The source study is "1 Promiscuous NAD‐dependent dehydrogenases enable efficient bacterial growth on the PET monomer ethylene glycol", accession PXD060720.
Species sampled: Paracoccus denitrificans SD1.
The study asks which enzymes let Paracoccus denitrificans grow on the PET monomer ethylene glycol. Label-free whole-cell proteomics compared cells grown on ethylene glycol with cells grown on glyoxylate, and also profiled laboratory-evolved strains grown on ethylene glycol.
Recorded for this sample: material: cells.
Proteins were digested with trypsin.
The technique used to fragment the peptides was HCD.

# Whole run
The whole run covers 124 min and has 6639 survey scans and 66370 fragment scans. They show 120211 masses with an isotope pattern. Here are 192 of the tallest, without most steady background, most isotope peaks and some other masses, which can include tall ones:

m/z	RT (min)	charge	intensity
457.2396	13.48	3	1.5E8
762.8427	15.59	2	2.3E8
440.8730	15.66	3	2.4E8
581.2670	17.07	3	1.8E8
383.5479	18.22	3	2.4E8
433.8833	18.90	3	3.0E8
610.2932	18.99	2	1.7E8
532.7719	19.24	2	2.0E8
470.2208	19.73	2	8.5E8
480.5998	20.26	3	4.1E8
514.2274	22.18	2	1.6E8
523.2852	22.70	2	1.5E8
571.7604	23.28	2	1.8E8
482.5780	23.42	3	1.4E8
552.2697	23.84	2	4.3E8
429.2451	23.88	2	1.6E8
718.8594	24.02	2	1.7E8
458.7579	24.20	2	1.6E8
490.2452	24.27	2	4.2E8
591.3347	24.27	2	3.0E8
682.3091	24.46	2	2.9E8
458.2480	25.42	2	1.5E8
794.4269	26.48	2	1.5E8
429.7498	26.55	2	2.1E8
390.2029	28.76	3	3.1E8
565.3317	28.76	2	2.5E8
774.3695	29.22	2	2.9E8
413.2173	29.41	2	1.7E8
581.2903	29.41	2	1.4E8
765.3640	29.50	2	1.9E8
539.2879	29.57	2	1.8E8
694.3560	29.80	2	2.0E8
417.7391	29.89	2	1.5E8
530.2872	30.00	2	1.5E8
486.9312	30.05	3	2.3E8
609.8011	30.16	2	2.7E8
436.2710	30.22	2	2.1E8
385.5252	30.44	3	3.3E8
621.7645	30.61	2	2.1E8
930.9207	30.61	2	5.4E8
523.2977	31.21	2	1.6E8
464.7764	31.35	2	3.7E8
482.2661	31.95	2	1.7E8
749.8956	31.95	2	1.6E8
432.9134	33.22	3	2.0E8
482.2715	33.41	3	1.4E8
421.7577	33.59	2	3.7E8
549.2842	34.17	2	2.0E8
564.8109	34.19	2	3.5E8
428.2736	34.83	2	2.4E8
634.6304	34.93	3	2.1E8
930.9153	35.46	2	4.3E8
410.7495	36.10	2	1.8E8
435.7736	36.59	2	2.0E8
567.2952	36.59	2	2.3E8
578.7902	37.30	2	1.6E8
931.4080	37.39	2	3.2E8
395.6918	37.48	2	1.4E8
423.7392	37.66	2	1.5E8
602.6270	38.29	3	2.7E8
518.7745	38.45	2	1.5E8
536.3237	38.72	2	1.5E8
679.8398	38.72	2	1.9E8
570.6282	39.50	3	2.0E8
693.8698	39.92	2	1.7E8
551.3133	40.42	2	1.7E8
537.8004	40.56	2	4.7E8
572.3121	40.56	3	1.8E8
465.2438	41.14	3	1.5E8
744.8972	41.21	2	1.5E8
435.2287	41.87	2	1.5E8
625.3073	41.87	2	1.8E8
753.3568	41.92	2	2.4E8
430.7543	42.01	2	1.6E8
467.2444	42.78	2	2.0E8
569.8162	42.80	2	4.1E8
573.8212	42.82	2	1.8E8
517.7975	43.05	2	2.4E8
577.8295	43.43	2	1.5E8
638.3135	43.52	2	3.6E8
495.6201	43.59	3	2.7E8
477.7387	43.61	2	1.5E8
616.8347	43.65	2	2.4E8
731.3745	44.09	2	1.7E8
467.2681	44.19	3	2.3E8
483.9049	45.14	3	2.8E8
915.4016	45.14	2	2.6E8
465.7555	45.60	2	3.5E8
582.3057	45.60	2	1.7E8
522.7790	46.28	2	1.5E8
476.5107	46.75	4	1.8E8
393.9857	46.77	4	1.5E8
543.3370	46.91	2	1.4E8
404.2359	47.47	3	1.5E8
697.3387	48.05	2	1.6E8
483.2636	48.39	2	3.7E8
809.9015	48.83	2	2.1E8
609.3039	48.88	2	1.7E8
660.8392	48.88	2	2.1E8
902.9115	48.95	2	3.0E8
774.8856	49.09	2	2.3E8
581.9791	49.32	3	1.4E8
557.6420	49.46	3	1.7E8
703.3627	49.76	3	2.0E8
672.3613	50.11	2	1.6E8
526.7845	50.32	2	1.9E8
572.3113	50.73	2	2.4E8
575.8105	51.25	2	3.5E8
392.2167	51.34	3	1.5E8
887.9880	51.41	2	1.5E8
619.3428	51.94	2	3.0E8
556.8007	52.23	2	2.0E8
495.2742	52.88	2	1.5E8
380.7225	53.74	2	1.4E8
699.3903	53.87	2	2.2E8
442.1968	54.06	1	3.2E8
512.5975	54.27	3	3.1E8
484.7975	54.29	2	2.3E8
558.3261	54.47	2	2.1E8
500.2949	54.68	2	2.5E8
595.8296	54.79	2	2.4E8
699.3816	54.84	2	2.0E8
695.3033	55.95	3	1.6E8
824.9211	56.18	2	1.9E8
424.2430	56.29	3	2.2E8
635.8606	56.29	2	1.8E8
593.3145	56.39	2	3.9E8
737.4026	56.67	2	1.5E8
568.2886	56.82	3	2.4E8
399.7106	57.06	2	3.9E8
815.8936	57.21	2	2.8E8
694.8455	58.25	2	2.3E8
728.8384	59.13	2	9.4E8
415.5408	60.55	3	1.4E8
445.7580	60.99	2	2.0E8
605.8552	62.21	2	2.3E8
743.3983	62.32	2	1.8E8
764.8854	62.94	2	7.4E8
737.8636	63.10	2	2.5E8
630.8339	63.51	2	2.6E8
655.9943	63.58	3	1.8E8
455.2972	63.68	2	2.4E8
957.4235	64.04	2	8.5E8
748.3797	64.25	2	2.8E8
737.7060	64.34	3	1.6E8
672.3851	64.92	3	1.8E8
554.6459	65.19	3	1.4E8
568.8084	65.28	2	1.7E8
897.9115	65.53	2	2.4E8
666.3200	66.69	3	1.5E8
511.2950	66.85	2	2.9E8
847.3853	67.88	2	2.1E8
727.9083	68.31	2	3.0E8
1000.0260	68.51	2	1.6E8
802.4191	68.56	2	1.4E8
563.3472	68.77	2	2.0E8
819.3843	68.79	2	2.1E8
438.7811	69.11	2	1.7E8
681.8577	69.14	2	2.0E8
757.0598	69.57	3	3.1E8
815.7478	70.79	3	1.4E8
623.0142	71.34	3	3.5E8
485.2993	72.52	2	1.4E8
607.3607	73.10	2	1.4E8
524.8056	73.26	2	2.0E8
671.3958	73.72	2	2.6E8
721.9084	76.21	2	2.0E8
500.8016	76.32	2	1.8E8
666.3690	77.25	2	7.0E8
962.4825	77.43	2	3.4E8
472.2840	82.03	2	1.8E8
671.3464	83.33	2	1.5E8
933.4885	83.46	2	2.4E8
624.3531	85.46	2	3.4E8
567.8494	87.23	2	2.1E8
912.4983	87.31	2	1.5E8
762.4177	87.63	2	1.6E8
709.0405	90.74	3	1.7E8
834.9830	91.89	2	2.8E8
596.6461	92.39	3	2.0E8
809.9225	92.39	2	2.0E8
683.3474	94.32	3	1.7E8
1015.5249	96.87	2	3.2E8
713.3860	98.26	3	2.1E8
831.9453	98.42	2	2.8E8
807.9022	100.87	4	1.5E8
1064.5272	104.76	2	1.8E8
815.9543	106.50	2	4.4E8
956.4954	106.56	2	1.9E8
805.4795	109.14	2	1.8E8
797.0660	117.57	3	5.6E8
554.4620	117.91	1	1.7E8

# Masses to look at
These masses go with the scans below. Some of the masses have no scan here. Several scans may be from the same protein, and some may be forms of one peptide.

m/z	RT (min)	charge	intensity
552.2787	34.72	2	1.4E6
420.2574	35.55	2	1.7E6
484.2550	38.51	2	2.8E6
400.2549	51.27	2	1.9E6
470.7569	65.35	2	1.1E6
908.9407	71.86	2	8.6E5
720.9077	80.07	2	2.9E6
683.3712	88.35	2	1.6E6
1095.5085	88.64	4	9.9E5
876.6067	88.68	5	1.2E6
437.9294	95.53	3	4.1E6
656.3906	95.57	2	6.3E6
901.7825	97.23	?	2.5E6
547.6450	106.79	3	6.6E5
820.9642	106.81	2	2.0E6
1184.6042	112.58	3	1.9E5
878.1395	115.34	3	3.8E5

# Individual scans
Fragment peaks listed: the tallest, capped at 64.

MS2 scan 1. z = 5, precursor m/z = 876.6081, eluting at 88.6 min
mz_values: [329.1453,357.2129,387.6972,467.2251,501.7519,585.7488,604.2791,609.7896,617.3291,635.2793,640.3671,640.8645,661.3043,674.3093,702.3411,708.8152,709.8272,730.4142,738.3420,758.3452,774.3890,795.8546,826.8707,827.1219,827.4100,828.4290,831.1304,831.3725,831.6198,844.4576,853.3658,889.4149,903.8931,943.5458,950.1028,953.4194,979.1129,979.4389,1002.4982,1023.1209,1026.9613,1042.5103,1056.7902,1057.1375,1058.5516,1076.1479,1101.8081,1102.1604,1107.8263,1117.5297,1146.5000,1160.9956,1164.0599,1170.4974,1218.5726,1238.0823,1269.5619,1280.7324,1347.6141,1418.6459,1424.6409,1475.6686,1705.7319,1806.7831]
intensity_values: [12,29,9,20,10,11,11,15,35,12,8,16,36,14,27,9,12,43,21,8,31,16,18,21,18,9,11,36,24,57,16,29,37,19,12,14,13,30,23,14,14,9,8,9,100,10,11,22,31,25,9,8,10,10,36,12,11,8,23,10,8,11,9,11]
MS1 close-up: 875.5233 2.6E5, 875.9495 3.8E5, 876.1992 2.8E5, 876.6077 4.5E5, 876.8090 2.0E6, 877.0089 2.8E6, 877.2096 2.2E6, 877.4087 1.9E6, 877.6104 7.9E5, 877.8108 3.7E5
Peptide: KLDPYLNVDPGTMSPFEHGEVFVTDDGAETDLDLGHYER [firm]
Fragment assignments:
* 329.1453 = internal NVD
* 357.2129 = b(3)
* 387.6972 = y(6) 2+
* 467.2251 = y(3)
* 501.7519 = y(8) 2+
* 604.2791 = y(4)
* 609.7896 = y(10) 2+
* 617.3291 = b(5)
* 661.3043 = y(5)
* 674.3093 = y(11) 2+
* 702.3411 = internal PYLNVD
* 709.8272 = y(12) 2+
* 730.4142 = b(6)
* 738.3420 = y(13) 2+
* 774.3890 = y(6)
* 795.8546 = y(14) 2+
* 844.4576 = b(7)
* 853.3658 = y(15) 2+
* 889.4149 = y(7)
* 903.8931 = y(16) 2+
* 950.1028 = y(25) 3+
* 953.4194 = y(17) 2+
* 979.1129 = y(26) 3+
* 979.4389 = y(26) 3+ isotope
* 1002.4982 = y(8)
* 1026.9613 = y(18) 2+
* 1058.5516 = b(9)
* 1107.8263 = y(30) 3+
* 1117.5297 = y(9)
* 1164.0599 = b(21) 2+
* 1218.5726 = y(10)
* 1347.6141 = y(11)
* 1418.6459 = y(12)
* 1424.6409 = y(25) 2+
* 1475.6686 = y(13)
* 1705.7319 = y(15)
* 1806.7831 = y(16)

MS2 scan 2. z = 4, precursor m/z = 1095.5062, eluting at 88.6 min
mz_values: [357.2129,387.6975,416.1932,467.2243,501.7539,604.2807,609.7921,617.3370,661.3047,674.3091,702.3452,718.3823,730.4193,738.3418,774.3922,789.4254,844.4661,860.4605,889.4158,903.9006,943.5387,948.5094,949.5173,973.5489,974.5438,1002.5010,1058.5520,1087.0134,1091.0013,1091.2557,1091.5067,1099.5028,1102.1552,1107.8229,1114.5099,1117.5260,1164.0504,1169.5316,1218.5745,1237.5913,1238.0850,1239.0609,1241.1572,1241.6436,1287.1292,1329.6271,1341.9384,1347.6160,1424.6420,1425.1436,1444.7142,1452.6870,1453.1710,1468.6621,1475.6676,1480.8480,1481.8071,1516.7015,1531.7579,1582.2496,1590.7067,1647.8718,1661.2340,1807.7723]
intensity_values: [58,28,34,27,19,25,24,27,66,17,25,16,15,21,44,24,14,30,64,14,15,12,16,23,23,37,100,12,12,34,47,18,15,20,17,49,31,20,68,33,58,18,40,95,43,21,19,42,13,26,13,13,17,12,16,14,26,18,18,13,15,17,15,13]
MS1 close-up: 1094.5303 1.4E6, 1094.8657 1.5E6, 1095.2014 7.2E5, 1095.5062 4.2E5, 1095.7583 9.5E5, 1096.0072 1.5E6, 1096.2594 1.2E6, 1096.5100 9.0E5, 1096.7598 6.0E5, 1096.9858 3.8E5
The same neutral mass as scan 1, at another charge and at about the same time. The peaks in common include that scan's y(10) 2+, y(11), y(11) 2+, y(13), y(13) 2+, y(16) 2+, y(25) 2+ and y(30) 3+.
Peptide: KLDPYLNVDPGTMSPFEHGEVFVTDDGAETDLDLGHYER [firm]
Fragment assignments:
* 357.2129 = b(3)
* 387.6975 = y(6) 2+
* 467.2243 = y(3)
* 501.7539 = y(8) 2+
* 604.2807 = y(4)
* 609.7921 = y(10) 2+
* 617.3370 = b(5)
* 661.3047 = y(5)
* 674.3091 = y(11) 2+
* 702.3452 = internal PYLNVD
* 730.4193 = b(6)
* 738.3418 = y(13) 2+
* 774.3922 = y(6)
* 844.4661 = b(7)
* 889.4158 = y(7)
* 903.9006 = y(16) 2+
* 943.5387 = b(8)
* 1002.5010 = y(8)
* 1058.5520 = b(9)
* 1091.0013 = precursor-H2O 4+
* 1091.2557 = precursor-NH3 4+
* 1091.5067 = precursor-NH3 4+ isotope
* 1099.5028 = y(9)-H2O
* 1107.8229 = y(30) 3+
* 1114.5099 = b(20) 2+
* 1117.5260 = y(9)
* 1164.0504 = b(21) 2+
* 1169.5316 = y(21) 2+
* 1218.5745 = y(10)
* 1237.5913 = b(22) 2+
* 1238.0850 = b(22) 2+ isotope
* 1287.1292 = b(23) 2+
* 1347.6160 = y(11)
* 1424.6420 = y(25) 2+
* 1425.1436 = y(25) 2+ isotope
* 1444.7142 = b(13)
* 1452.6870 = b(26) 2+
* 1475.6676 = y(13)
* 1516.7015 = b(28) 2+
* 1531.7579 = b(14)
* 1590.7067 = y(14)
* 1661.2340 = y(30) 2+
Probably mixed in: VSLTYNSPIEHDFEMTESGGLLAATGQGTVR (3+, m/z 1094.20): y(7) 718.3823, y(8) 789.4254, y(9) 860.4605, y(10) 973.5489

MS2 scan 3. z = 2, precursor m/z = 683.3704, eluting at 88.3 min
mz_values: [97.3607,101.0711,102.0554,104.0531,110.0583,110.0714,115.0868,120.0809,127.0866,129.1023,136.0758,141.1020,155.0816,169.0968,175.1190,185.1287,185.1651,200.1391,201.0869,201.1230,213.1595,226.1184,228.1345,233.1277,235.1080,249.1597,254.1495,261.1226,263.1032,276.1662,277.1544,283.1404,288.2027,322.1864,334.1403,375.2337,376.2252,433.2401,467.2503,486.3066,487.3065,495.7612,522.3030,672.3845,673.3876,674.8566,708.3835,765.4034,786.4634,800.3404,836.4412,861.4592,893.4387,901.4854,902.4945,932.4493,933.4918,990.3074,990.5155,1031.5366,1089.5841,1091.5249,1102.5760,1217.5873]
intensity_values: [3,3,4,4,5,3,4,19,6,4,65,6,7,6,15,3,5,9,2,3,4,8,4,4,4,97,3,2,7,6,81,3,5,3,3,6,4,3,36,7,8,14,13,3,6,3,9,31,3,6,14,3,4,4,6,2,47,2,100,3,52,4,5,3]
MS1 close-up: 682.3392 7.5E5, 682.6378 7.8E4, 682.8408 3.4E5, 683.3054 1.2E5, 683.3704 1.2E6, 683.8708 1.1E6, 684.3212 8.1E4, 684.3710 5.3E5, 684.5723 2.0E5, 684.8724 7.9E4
Peptide: YLVGPAGWFVTR [firm]
Fragment assignments:
* 120.0809 = F immonium
* 127.0866 = internal GP-CO
* 136.0758 = Y immonium
* 141.1020 = internal PA-CO
* 155.0816 = internal GP
* 169.0968 = internal PA
* 175.1190 = y(1)
* 185.1651 = internal LV-CO
* 201.1230 = internal VT
* 213.1595 = internal LV
* 226.1184 = internal GPA
* 249.1597 = a(2)
* 254.1495 = internal VGP
* 276.1662 = y(2)
* 277.1544 = b(2)
* 283.1404 = internal GPAG
* 375.2337 = y(3)
* 376.2252 = b(3)
* 433.2401 = b(4)
* 467.2503 = y(8) 2+
* 495.7612 = y(9) 2+
* 522.3030 = y(4)
* 674.8566 = precursor-NH3 2+
* 708.3835 = y(5)
* 765.4034 = y(6)
* 836.4412 = y(7)
* 933.4918 = y(8)
* 990.5155 = y(9)
* 1089.5841 = y(10)

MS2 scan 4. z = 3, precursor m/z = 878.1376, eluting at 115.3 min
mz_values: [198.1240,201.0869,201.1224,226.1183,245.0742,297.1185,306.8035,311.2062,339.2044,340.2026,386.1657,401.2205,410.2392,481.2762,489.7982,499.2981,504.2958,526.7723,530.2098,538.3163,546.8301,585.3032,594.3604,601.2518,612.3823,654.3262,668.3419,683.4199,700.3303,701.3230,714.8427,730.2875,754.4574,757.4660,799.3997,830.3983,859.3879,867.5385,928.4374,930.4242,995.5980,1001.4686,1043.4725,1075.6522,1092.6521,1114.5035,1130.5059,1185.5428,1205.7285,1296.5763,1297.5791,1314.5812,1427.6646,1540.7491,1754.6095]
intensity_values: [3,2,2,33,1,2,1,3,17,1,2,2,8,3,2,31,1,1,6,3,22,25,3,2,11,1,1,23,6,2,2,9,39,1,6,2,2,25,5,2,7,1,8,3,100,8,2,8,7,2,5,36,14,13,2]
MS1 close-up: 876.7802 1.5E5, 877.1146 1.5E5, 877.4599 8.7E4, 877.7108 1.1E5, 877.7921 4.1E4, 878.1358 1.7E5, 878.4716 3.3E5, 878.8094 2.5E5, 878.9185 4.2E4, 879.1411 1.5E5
Peptide: PSPFGVDVEDAAEILPQIAALPNLR [firm]
Fragment assignments:
* 198.1240 = internal PQ-CO
* 201.0869 = internal AE
* 226.1183 = internal PQ
* 245.0742 = internal ED
* 339.2044 = internal LPQ
* 401.2205 = internal PFGV
* 410.2392 = internal PQIA
* 481.2762 = internal PQIAA
* 499.2981 = y(4)
* 538.3163 = y(10)-NH3 2+
* 546.8301 = y(10) 2+
* 585.3032 = b(6)
* 594.3604 = internal PQIAAL
* 612.3823 = y(5)
* 683.4199 = y(6)
* 700.3303 = b(7)
* 754.4574 = y(7)
* 799.3997 = b(8)
* 867.5385 = y(8)
* 928.4374 = b(9)
* 995.5980 = y(9)
* 1043.4725 = b(10)
* 1092.6521 = y(10)
* 1114.5035 = b(11)
* 1185.5428 = b(12)
* 1205.7285 = y(11)
* 1296.5763 = b(13)-H2O
* 1314.5812 = b(13)
* 1427.6646 = b(14)
* 1540.7491 = b(15)

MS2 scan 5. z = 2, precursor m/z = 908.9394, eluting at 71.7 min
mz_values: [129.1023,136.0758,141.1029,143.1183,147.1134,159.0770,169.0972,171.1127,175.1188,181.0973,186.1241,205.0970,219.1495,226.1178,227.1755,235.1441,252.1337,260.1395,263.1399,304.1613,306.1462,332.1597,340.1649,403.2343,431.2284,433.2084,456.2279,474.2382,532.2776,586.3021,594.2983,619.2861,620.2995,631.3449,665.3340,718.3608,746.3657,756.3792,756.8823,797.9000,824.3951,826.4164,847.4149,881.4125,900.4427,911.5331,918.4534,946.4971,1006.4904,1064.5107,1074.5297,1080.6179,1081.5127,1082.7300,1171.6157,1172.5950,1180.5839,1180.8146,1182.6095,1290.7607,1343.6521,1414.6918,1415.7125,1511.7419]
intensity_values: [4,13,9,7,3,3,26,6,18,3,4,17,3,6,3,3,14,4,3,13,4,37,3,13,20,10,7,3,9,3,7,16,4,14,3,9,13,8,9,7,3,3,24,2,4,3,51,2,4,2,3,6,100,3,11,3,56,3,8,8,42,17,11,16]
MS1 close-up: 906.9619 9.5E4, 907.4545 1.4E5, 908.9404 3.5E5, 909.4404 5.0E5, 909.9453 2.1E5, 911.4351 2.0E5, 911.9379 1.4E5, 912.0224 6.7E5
Peptide: FGTPAYVYATDVVEER [firm]
Fragment assignments:
* 136.0758 = Y immonium
* 141.1029 = internal PA-CO
* 159.0770 = internal GT
* 169.0972 = internal PA
* 175.1188 = y(1)
* 205.0970 = b(2)
* 235.1441 = internal YV-CO
* 263.1399 = internal YV
* 304.1613 = y(2)
* 306.1462 = b(3)
* 332.1597 = internal PAY
* 431.2284 = internal PAYV
* 433.2084 = y(3)
* 456.2279 = b(5)-H2O
* 474.2382 = b(5)
* 532.2776 = y(4)
* 594.2983 = internal PAYVY
* 619.2861 = b(6)-H2O
* 631.3449 = y(5)
* 665.3340 = internal PAYVYA
* 718.3608 = b(7)-H2O
* 746.3657 = y(6)
* 756.3792 = y(13) 2+
* 756.8823 = y(13) 2+ isotope
* 797.9000 = y(14)-H2O 2+
* 826.4164 = y(15)-H2O 2+
* 847.4149 = y(7)
* 881.4125 = b(8)-H2O
* 900.4427 = precursor-NH3 2+
* 918.4534 = y(8)
* 1064.5107 = y(9)-NH3
* 1081.5127 = y(9)
* 1180.5839 = y(10)
* 1343.6521 = y(11)
* 1414.6918 = y(12)
* 1511.7419 = y(13)

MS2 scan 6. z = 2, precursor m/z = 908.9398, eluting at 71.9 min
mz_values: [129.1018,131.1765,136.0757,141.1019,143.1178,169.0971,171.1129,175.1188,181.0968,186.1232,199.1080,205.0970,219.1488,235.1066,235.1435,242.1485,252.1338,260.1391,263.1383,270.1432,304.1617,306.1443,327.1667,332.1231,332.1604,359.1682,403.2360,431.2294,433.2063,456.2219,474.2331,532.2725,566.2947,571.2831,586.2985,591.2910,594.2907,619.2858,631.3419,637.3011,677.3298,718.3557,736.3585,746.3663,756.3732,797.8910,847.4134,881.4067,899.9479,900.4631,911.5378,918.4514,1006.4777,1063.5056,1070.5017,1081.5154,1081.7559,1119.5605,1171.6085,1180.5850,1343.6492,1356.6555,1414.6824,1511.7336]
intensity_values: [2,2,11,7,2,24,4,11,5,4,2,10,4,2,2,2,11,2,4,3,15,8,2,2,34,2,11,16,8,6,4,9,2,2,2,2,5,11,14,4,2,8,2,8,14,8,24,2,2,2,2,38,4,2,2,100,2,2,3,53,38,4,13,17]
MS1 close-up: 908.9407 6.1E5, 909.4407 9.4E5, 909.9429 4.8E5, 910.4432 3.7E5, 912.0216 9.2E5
The same precursor as scan 5 and at about the same time. The peaks in common include scan 5's y(7), y(8), y(9), y(10), y(11), y(12), y(13) and y(13) 2+.
Peptide: FGTPAYVYATDVVEER [firm]
Fragment assignments:
* 136.0757 = Y immonium
* 141.1019 = internal PA-CO
* 169.0971 = internal PA
* 171.1129 = internal TP-CO
* 175.1188 = y(1)
* 181.0968 = internal TP-H2O
* 199.1080 = internal TP
* 205.0970 = b(2)
* 235.1066 = internal AY
* 235.1435 = internal YV-CO
* 252.1338 = internal TPA-H2O
* 263.1383 = internal YV
* 270.1432 = internal TPA
* 304.1617 = y(2)
* 306.1443 = b(3)
* 327.1667 = internal GTPA
* 332.1604 = internal PAY
* 431.2294 = internal PAYV
* 433.2063 = y(3)
* 456.2219 = b(5)-H2O
* 474.2331 = b(5)
* 532.2725 = y(4)
* 594.2907 = internal PAYVY
* 619.2858 = b(6)-H2O
* 631.3419 = y(5)
* 637.3011 = b(6)
* 718.3557 = b(7)-H2O
* 736.3585 = b(7)
* 746.3663 = y(6)
* 756.3732 = y(13) 2+
* 797.8910 = y(14)-H2O 2+
* 847.4134 = y(7)
* 918.4514 = y(8)
* 1063.5056 = y(9)-H2O
* 1081.5154 = y(9)
* 1180.5850 = y(10)
* 1343.6492 = y(11)
* 1414.6824 = y(12)
* 1511.7336 = y(13)

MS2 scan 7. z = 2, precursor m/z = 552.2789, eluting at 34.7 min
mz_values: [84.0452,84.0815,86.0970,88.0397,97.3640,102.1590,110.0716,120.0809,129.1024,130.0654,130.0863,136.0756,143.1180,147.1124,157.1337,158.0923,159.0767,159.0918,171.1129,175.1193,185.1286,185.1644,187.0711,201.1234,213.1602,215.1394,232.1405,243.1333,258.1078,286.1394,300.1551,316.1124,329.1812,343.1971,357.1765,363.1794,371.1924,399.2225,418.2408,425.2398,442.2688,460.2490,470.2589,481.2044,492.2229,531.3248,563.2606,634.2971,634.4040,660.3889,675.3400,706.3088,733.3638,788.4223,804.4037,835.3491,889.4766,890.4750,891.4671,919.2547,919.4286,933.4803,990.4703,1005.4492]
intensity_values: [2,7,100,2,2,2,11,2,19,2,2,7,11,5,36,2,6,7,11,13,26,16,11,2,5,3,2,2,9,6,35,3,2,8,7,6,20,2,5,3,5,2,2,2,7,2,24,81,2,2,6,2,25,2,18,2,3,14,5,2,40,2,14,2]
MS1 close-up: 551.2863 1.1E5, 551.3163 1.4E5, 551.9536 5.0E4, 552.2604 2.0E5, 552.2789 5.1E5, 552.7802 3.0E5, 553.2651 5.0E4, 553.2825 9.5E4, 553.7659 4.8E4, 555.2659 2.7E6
Peptide: LADAVAAEMGR [firm]
Fragment assignments:
* 84.0452 = E-H2O immonium
* 86.0970 = L/I immonium
* 88.0397 = D immonium
* 143.1180 = internal AV-CO
* 157.1337 = a(2)
* 158.0923 = y(1)-NH3
* 159.0767 = internal AD-CO
* 171.1129 = internal AV
* 175.1193 = y(1)
* 185.1286 = b(2)
* 187.0711 = internal AD
* 232.1405 = y(2)
* 258.1078 = internal ADA
* 286.1394 = internal DAV
* 300.1551 = b(3)
* 343.1971 = a(4)
* 357.1765 = internal ADAV
* 363.1794 = y(3)
* 371.1924 = b(4)
* 442.2688 = a(5)
* 470.2589 = b(5)
* 492.2229 = y(4)
* 563.2606 = y(5)
* 634.2971 = y(6)
* 733.3638 = y(7)
* 804.4037 = y(8)
* 919.4286 = y(9)
* 990.4703 = y(10)
Probably mixed in: VLTEQLGVSR (2+, m/z 551.32): b(2) 213.1602, y(4) 418.2408, y(5) 531.3248, y(7) 788.4223, y(8) 889.4766

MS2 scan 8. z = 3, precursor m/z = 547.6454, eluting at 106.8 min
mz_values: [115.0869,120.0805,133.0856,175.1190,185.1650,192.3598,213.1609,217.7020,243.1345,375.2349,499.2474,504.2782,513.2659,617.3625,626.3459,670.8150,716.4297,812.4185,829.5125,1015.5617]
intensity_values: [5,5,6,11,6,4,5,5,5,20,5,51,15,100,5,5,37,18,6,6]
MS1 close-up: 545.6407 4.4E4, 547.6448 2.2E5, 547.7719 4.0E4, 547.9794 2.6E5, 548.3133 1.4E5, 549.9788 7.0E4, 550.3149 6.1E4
Peptide: AAIEAGLGELVLESLR [firm]
Fragment assignments:
* 115.0869 = a(2)
* 175.1190 = y(1)
* 185.1650 = internal LV-CO
* 213.1609 = internal LV
* 243.1345 = internal IE
* 375.2349 = y(3)
* 504.2782 = y(4)
* 513.2659 = b(6)
* 617.3625 = y(5)
* 626.3459 = b(7)
* 716.4297 = y(6)
* 812.4185 = b(9)
* 829.5125 = y(7)

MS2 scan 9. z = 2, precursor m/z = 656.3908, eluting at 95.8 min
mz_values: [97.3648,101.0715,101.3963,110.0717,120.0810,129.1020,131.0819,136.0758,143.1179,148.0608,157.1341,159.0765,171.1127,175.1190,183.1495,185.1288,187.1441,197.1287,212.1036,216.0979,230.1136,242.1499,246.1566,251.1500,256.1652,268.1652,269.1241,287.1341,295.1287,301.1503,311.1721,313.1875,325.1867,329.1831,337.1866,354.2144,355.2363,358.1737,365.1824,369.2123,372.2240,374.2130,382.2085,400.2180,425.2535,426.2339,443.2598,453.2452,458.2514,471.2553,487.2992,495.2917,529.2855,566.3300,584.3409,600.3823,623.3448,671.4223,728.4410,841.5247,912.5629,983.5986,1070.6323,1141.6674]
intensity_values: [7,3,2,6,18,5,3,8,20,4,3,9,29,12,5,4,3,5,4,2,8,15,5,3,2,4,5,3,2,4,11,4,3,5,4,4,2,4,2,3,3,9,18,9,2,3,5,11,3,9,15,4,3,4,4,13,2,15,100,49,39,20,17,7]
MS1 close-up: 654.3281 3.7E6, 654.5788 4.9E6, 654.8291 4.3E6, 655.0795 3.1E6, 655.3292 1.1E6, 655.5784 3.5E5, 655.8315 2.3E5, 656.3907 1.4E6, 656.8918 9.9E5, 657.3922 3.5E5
Peptide: GLASAALGALLQAR [firm]
Fragment assignments:
* 101.0715 = Q immonium
* 131.0819 = internal AS-CO
* 143.1179 = a(2)
* 157.1341 = internal LA-CO
* 159.0765 = internal AS
* 171.1127 = b(2)
* 175.1190 = y(1)
* 185.1288 = internal LA
* 212.1036 = internal ASA-H2O
* 230.1136 = internal ASA
* 242.1499 = b(3)
* 246.1566 = y(2)
* 256.1652 = internal AAL
* 301.1503 = internal ASAA
* 311.1721 = b(4)-H2O
* 313.1875 = internal LQA
* 329.1831 = b(4)
* 355.2363 = internal LLQ
* 372.2240 = a(5)
* 374.2130 = y(3)
* 382.2085 = b(5)-H2O
* 400.2180 = b(5)
* 443.2598 = a(6)
* 453.2452 = b(6)-H2O
* 471.2553 = b(6)
* 487.2992 = y(4)
* 566.3300 = b(7)-H2O
* 584.3409 = b(7)
* 600.3823 = y(5)
* 623.3448 = b(8)-H2O
* 671.4223 = y(6)
* 728.4410 = y(7)
* 841.5247 = y(8)
* 912.5629 = y(9)
* 983.5986 = y(10)
* 1070.6323 = y(11)
* 1141.6674 = y(12)

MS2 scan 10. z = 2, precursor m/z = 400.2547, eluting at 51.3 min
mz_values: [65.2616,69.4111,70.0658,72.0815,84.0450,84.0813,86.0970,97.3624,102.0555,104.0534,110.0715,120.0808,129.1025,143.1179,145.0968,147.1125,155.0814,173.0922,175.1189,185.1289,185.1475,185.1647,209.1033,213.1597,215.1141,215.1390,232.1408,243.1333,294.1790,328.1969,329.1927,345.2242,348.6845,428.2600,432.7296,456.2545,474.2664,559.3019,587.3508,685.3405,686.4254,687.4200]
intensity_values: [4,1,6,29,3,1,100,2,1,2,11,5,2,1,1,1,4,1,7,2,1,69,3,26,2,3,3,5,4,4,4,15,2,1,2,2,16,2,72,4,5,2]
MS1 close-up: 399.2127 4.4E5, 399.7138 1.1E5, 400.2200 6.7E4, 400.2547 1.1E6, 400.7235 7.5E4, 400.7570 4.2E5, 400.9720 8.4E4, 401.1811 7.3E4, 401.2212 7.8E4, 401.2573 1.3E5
Peptide: LVLELGR [firm]
Fragment assignments:
* 72.0815 = V immonium
* 84.0450 = E-H2O immonium
* 86.0970 = L/I immonium
* 102.0555 = E immonium
* 175.1189 = y(1)
* 185.1647 = a(2)
* 213.1597 = b(2)
* 215.1141 = y(2)-NH3
* 215.1390 = internal LE-CO
* 232.1408 = y(2)
* 243.1333 = internal LE
* 294.1790 = y(5) 2+
* 328.1969 = y(3)-NH3
* 345.2242 = y(3)
* 456.2545 = y(4)-H2O
* 474.2664 = y(4)
* 587.3508 = y(5)
* 686.4254 = y(6)

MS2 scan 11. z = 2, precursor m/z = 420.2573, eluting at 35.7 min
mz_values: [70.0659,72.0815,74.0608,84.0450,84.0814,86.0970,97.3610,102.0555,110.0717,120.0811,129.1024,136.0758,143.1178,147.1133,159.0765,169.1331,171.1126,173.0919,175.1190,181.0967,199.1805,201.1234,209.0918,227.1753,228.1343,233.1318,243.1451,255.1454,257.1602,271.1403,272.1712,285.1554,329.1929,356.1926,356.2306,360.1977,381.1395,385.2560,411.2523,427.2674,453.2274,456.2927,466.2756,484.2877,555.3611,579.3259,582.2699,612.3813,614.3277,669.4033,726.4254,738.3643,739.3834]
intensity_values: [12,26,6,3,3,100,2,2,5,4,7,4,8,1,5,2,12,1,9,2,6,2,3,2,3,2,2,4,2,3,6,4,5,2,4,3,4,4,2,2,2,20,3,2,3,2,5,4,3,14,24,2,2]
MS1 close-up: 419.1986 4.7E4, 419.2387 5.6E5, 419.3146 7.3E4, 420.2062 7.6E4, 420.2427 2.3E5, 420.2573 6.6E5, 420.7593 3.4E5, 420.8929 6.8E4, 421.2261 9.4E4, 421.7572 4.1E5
Peptide: LGGGVALPR [firm]
Fragment assignments:
* 70.0659 = P immonium
* 72.0815 = V immonium
* 86.0970 = L/I immonium
* 143.1178 = a(2)
* 171.1126 = b(2)
* 175.1190 = y(1)
* 228.1343 = b(3)
* 255.1454 = y(2)-NH3
* 257.1602 = a(4)
* 271.1403 = internal GGGV
* 272.1712 = y(2)
* 285.1554 = b(4)
* 385.2560 = y(3)
* 411.2523 = precursor-H2O 2+
* 456.2927 = y(4)
* 555.3611 = y(5)
* 612.3813 = y(6)
* 669.4033 = y(7)
* 726.4254 = y(8)

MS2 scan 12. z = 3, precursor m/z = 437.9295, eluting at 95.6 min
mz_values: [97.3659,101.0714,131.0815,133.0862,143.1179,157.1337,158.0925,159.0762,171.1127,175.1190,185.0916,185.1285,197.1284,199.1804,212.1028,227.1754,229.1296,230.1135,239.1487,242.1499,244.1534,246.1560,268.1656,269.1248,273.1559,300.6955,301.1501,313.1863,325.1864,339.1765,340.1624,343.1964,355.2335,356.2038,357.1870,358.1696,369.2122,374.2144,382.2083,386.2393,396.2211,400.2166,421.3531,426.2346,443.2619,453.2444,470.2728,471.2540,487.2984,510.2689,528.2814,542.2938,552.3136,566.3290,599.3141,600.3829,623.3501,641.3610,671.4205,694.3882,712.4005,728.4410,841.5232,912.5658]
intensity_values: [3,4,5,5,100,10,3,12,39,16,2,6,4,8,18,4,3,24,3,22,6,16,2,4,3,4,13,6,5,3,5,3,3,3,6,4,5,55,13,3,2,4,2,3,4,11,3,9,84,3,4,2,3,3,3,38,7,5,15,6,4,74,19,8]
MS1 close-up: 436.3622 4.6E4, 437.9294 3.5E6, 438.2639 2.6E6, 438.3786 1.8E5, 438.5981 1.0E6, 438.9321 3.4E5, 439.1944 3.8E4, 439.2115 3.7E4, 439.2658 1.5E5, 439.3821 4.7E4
Same neutral mass as scan 9, in a different charge state and at about the same time. Shared peaks include that scan's y(2), y(3), y(4), y(5), y(6), y(7), y(8) and y(9).
Peptide: GLASAALGALLQAR [firm]
Fragment assignments:
* 101.0714 = Q immonium
* 131.0815 = internal AS-CO
* 143.1179 = a(2)
* 157.1337 = internal LA-CO
* 158.0925 = y(1)-NH3
* 159.0762 = internal AS
* 171.1127 = b(2)
* 175.1190 = y(1)
* 185.1285 = internal LA
* 199.1804 = internal LL-CO
* 212.1028 = internal ASA-H2O
* 227.1754 = internal LL
* 229.1296 = y(2)-NH3
* 230.1135 = internal ASA
* 242.1499 = b(3)
* 244.1534 = y(4) 2+
* 246.1560 = y(2)
* 300.6955 = y(5) 2+
* 301.1501 = internal ASAA
* 313.1863 = internal LQA
* 343.1964 = internal LASA
* 355.2335 = internal LLQ
* 356.2038 = y(3)-H2O
* 357.1870 = y(3)-NH3
* 374.2144 = y(3)
* 382.2083 = b(5)-H2O
* 400.2166 = b(5)
* 443.2619 = a(6)
* 453.2444 = b(6)-H2O
* 470.2728 = y(4)-NH3
* 471.2540 = b(6)
* 487.2984 = y(4)
* 566.3290 = b(7)-H2O
* 600.3829 = y(5)
* 623.3501 = b(8)-H2O
* 641.3610 = b(8)
* 671.4205 = y(6)
* 694.3882 = b(9)-H2O
* 712.4005 = b(9)
* 728.4410 = y(7)
* 841.5232 = y(8)
* 912.5658 = y(9)

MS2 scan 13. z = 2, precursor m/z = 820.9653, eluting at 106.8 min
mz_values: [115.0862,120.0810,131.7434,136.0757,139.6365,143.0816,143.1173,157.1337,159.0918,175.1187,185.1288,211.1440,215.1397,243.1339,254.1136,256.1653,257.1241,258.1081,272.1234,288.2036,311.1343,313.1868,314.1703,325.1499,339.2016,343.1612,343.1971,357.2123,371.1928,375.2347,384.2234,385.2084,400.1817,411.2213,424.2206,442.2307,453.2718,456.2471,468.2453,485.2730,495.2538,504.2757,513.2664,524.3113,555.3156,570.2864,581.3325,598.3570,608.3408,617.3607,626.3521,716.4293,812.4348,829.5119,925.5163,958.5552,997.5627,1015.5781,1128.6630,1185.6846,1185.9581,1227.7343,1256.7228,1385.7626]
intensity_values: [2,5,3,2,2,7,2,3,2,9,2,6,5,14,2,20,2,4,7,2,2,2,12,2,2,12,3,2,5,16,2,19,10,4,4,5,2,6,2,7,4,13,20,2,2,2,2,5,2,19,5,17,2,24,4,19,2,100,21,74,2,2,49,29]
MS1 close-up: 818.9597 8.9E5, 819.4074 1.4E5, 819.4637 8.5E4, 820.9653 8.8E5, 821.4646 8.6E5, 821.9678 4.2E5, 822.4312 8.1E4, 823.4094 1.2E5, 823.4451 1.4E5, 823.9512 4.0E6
The same neutral mass as scan 8, in a different charge state and at about the same time. Recurring here: that scan's b(6), b(7), y(1), y(3), y(4), y(5), y(6) and y(7).
Peptide: AAIEAGLGELVLESLR [firm]
Fragment assignments:
* 115.0862 = a(2)
* 143.0816 = b(2)
* 157.1337 = internal AI-CO
* 175.1187 = y(1)
* 185.1288 = internal AI
* 215.1397 = internal IE-CO
* 243.1339 = internal IE
* 256.1653 = b(3)
* 258.1081 = internal EAG
* 288.2036 = y(2)
* 314.1703 = internal AIE
* 357.2123 = a(4)
* 371.1928 = internal IEAG
* 375.2347 = y(3)
* 385.2084 = b(4)
* 456.2471 = b(5)
* 485.2730 = a(6)
* 495.2538 = b(6)-H2O
* 504.2757 = y(4)
* 513.2664 = b(6)
* 598.3570 = a(7)
* 608.3408 = b(7)-H2O
* 617.3607 = y(5)
* 626.3521 = b(7)
* 716.4293 = y(6)
* 829.5119 = y(7)
* 958.5552 = y(8)
* 997.5627 = y(9)-H2O
* 1015.5781 = y(9)
* 1128.6630 = y(10)
* 1185.6846 = y(11)
* 1256.7228 = y(12)
* 1385.7626 = y(13)

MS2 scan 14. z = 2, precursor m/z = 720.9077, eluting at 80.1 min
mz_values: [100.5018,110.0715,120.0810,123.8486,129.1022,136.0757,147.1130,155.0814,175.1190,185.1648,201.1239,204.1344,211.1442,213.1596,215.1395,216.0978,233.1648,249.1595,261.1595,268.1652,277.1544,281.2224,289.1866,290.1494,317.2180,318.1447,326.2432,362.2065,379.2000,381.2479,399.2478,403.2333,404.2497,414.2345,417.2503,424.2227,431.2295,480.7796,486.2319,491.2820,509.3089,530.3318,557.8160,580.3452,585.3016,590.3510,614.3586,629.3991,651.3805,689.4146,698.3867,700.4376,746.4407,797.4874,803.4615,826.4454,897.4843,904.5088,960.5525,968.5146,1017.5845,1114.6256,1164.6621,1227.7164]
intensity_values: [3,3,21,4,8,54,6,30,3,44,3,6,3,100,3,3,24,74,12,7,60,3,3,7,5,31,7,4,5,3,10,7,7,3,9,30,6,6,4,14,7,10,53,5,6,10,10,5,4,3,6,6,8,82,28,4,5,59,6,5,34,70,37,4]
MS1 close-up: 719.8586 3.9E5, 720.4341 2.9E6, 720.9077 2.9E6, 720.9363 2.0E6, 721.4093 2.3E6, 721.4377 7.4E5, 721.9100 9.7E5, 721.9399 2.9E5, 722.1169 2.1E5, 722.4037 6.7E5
Peptide: YIFITGGVVSSLGK [firm]
Fragment assignments:
* 120.0810 = F immonium
* 129.1022 = y(1)-H2O
* 136.0757 = Y immonium
* 147.1130 = y(1)
* 201.1239 = internal SL
* 204.1344 = y(2)
* 215.1395 = internal IT
* 216.0978 = internal TGG
* 233.1648 = internal IF-CO
* 249.1595 = a(2)
* 261.1595 = internal IF
* 277.1544 = b(2)
* 317.2180 = y(3)
* 362.2065 = internal FIT
* 404.2497 = y(4)
* 424.2227 = b(3)
* 491.2820 = y(5)
* 590.3510 = y(6)
* 689.4146 = y(7)
* 746.4407 = y(8)
* 803.4615 = y(9)
* 904.5088 = y(10)
* 1017.5845 = y(11)
* 1164.6621 = y(12)
Probably mixed in: VLLPGYPAVLGAAAK (2+, m/z 720.43): b(2) 213.1596, y(3) 289.1866, b(3) 326.2432, y(6) 530.3318, y(7) 629.3991, y(8) 700.4376, y(9) 797.4874, y(10) 960.5525, y(12) 1114.6256, y(13) 1227.7164

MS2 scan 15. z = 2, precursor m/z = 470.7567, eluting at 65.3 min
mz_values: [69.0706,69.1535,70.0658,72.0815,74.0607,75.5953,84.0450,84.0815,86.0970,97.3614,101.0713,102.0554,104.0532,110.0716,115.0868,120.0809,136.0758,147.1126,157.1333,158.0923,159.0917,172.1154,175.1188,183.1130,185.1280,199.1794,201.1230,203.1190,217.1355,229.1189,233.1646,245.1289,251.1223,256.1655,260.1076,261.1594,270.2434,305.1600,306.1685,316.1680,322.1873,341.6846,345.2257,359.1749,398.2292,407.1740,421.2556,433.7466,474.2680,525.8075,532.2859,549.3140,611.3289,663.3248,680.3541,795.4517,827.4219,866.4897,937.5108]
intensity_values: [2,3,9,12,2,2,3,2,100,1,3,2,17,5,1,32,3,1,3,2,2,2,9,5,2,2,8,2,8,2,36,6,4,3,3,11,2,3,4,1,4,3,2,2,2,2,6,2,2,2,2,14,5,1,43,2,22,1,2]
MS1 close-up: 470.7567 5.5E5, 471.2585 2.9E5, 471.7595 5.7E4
Peptide: IFMQVFR [firm]
Fragment assignments:
* 72.0815 = V immonium
* 84.0450 = Q-NH3 immonium
* 86.0970 = L/I immonium
* 101.0713 = Q immonium
* 104.0532 = M immonium
* 120.0809 = F immonium
* 158.0923 = y(1)-NH3
* 175.1188 = y(1)
* 233.1646 = a(2)
* 260.1076 = internal MQ
* 261.1594 = b(2)
* 305.1600 = y(2)-NH3
* 322.1873 = y(2)
* 359.1749 = internal MQV
* 407.1740 = internal FMQ
* 421.2556 = y(3)
* 532.2859 = y(4)-NH3
* 549.3140 = y(4)
* 663.3248 = y(5)-NH3
* 680.3541 = y(5)
* 827.4219 = y(6)

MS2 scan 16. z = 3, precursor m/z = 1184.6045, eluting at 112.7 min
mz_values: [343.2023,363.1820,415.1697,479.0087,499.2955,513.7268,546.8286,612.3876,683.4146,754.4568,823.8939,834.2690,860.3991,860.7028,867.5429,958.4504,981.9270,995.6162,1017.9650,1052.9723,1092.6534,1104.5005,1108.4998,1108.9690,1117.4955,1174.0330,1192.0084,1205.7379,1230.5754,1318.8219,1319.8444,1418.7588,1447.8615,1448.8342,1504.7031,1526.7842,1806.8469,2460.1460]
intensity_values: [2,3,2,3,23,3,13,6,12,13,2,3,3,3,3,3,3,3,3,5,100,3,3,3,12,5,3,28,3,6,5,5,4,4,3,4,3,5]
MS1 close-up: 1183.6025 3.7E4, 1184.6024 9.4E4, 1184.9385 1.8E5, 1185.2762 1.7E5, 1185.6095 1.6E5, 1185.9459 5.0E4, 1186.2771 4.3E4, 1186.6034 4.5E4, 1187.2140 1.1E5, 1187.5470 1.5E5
Compared with scan 4, this peptide measures about 919.40 Da heavier. Recurring here: that scan's y(4), y(5), y(6), y(7), y(8), y(10), y(10) 2+ and y(11). Shifted by that mass: scan 4's b(6) to 1504.7031 (b(15) here), b(15) to 2460.1460 (b(24) here).
Peptide: GFGDQMAGRPSPFGVDVEDAAEILPQIAALPNLR [good]
Fragment assignments:
* 499.2955 = y(4)
* 546.8286 = y(10) 2+
* 612.3876 = y(5)
* 683.4146 = y(6)
* 754.4568 = y(7)
* 867.5429 = y(8)
* 981.9270 = b(19) 2+
* 1052.9723 = b(21) 2+
* 1092.6534 = y(10)
* 1104.5005 = b(11)
* 1108.4998 = b(22)-H2O 2+
* 1108.9690 = b(22)-NH3 2+
* 1117.4955 = b(22) 2+
* 1174.0330 = b(23) 2+
* 1205.7379 = y(11)
* 1230.5754 = b(24) 2+
* 1318.8219 = y(12)
* 1447.8615 = y(13)
* 1504.7031 = b(15)
* 2460.1460 = b(24)

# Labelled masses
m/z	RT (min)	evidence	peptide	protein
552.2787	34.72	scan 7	LADAVAAEMGR	Orn/DAP/Arg decarboxylase 2 (A1B1K1)
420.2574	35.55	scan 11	LGGGVALPR	Orn/DAP/Arg decarboxylase 2 (A1B1K1)
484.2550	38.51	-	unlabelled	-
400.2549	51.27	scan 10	LVLELGR	Orn/DAP/Arg decarboxylase 2 (A1B1K1)
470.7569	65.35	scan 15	IFMQVFR	Orn/DAP/Arg decarboxylase 2 (A1B1K1)
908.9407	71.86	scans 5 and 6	FGTPAYVYATDVVEER	Orn/DAP/Arg decarboxylase 2 (A1B1K1)
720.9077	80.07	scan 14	YIFITGGVVSSLGK	pyrG
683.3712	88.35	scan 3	YLVGPAGWFVTR	Orn/DAP/Arg decarboxylase 2 (A1B1K1)
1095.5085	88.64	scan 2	KLDPYLNVDPGTMSPFEHGEVFVTDDGAETDLDLGHYER	pyrG
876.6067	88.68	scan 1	KLDPYLNVDPGTMSPFEHGEVFVTDDGAETDLDLGHYER	pyrG
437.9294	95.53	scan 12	GLASAALGALLQAR	pyrG
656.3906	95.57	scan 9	GLASAALGALLQAR	pyrG
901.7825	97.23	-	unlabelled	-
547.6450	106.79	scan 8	AAIEAGLGELVLESLR	Orn/DAP/Arg decarboxylase 2 (A1B1K1)
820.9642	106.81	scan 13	AAIEAGLGELVLESLR	Orn/DAP/Arg decarboxylase 2 (A1B1K1)
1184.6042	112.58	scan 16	GFGDQMAGRPSPFGVDVEDAAEILPQIAALPNLR	Orn/DAP/Arg decarboxylase 2 (A1B1K1)
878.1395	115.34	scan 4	PSPFGVDVEDAAEILPQIAALPNLR	Orn/DAP/Arg decarboxylase 2 (A1B1K1)

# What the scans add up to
- Scans 1, 2, 9, 12 and 14: 3 peptides of CTP synthase (pyrG, A1B8D4). These scans cover residues 4-31 and 39-77 of its 547 residues.
- Scans 3, 4, 5, 6, 7, 8, 10, 11, 13, 15 and 16: 9 peptides of Orn/DAP/Arg decarboxylase 2 (Pden_1290, A1B1K1). These scans cover residues 19-34, 106-121, 125-135, 151-184, 208-214, 271-289 and 357-365 of its 414 residues.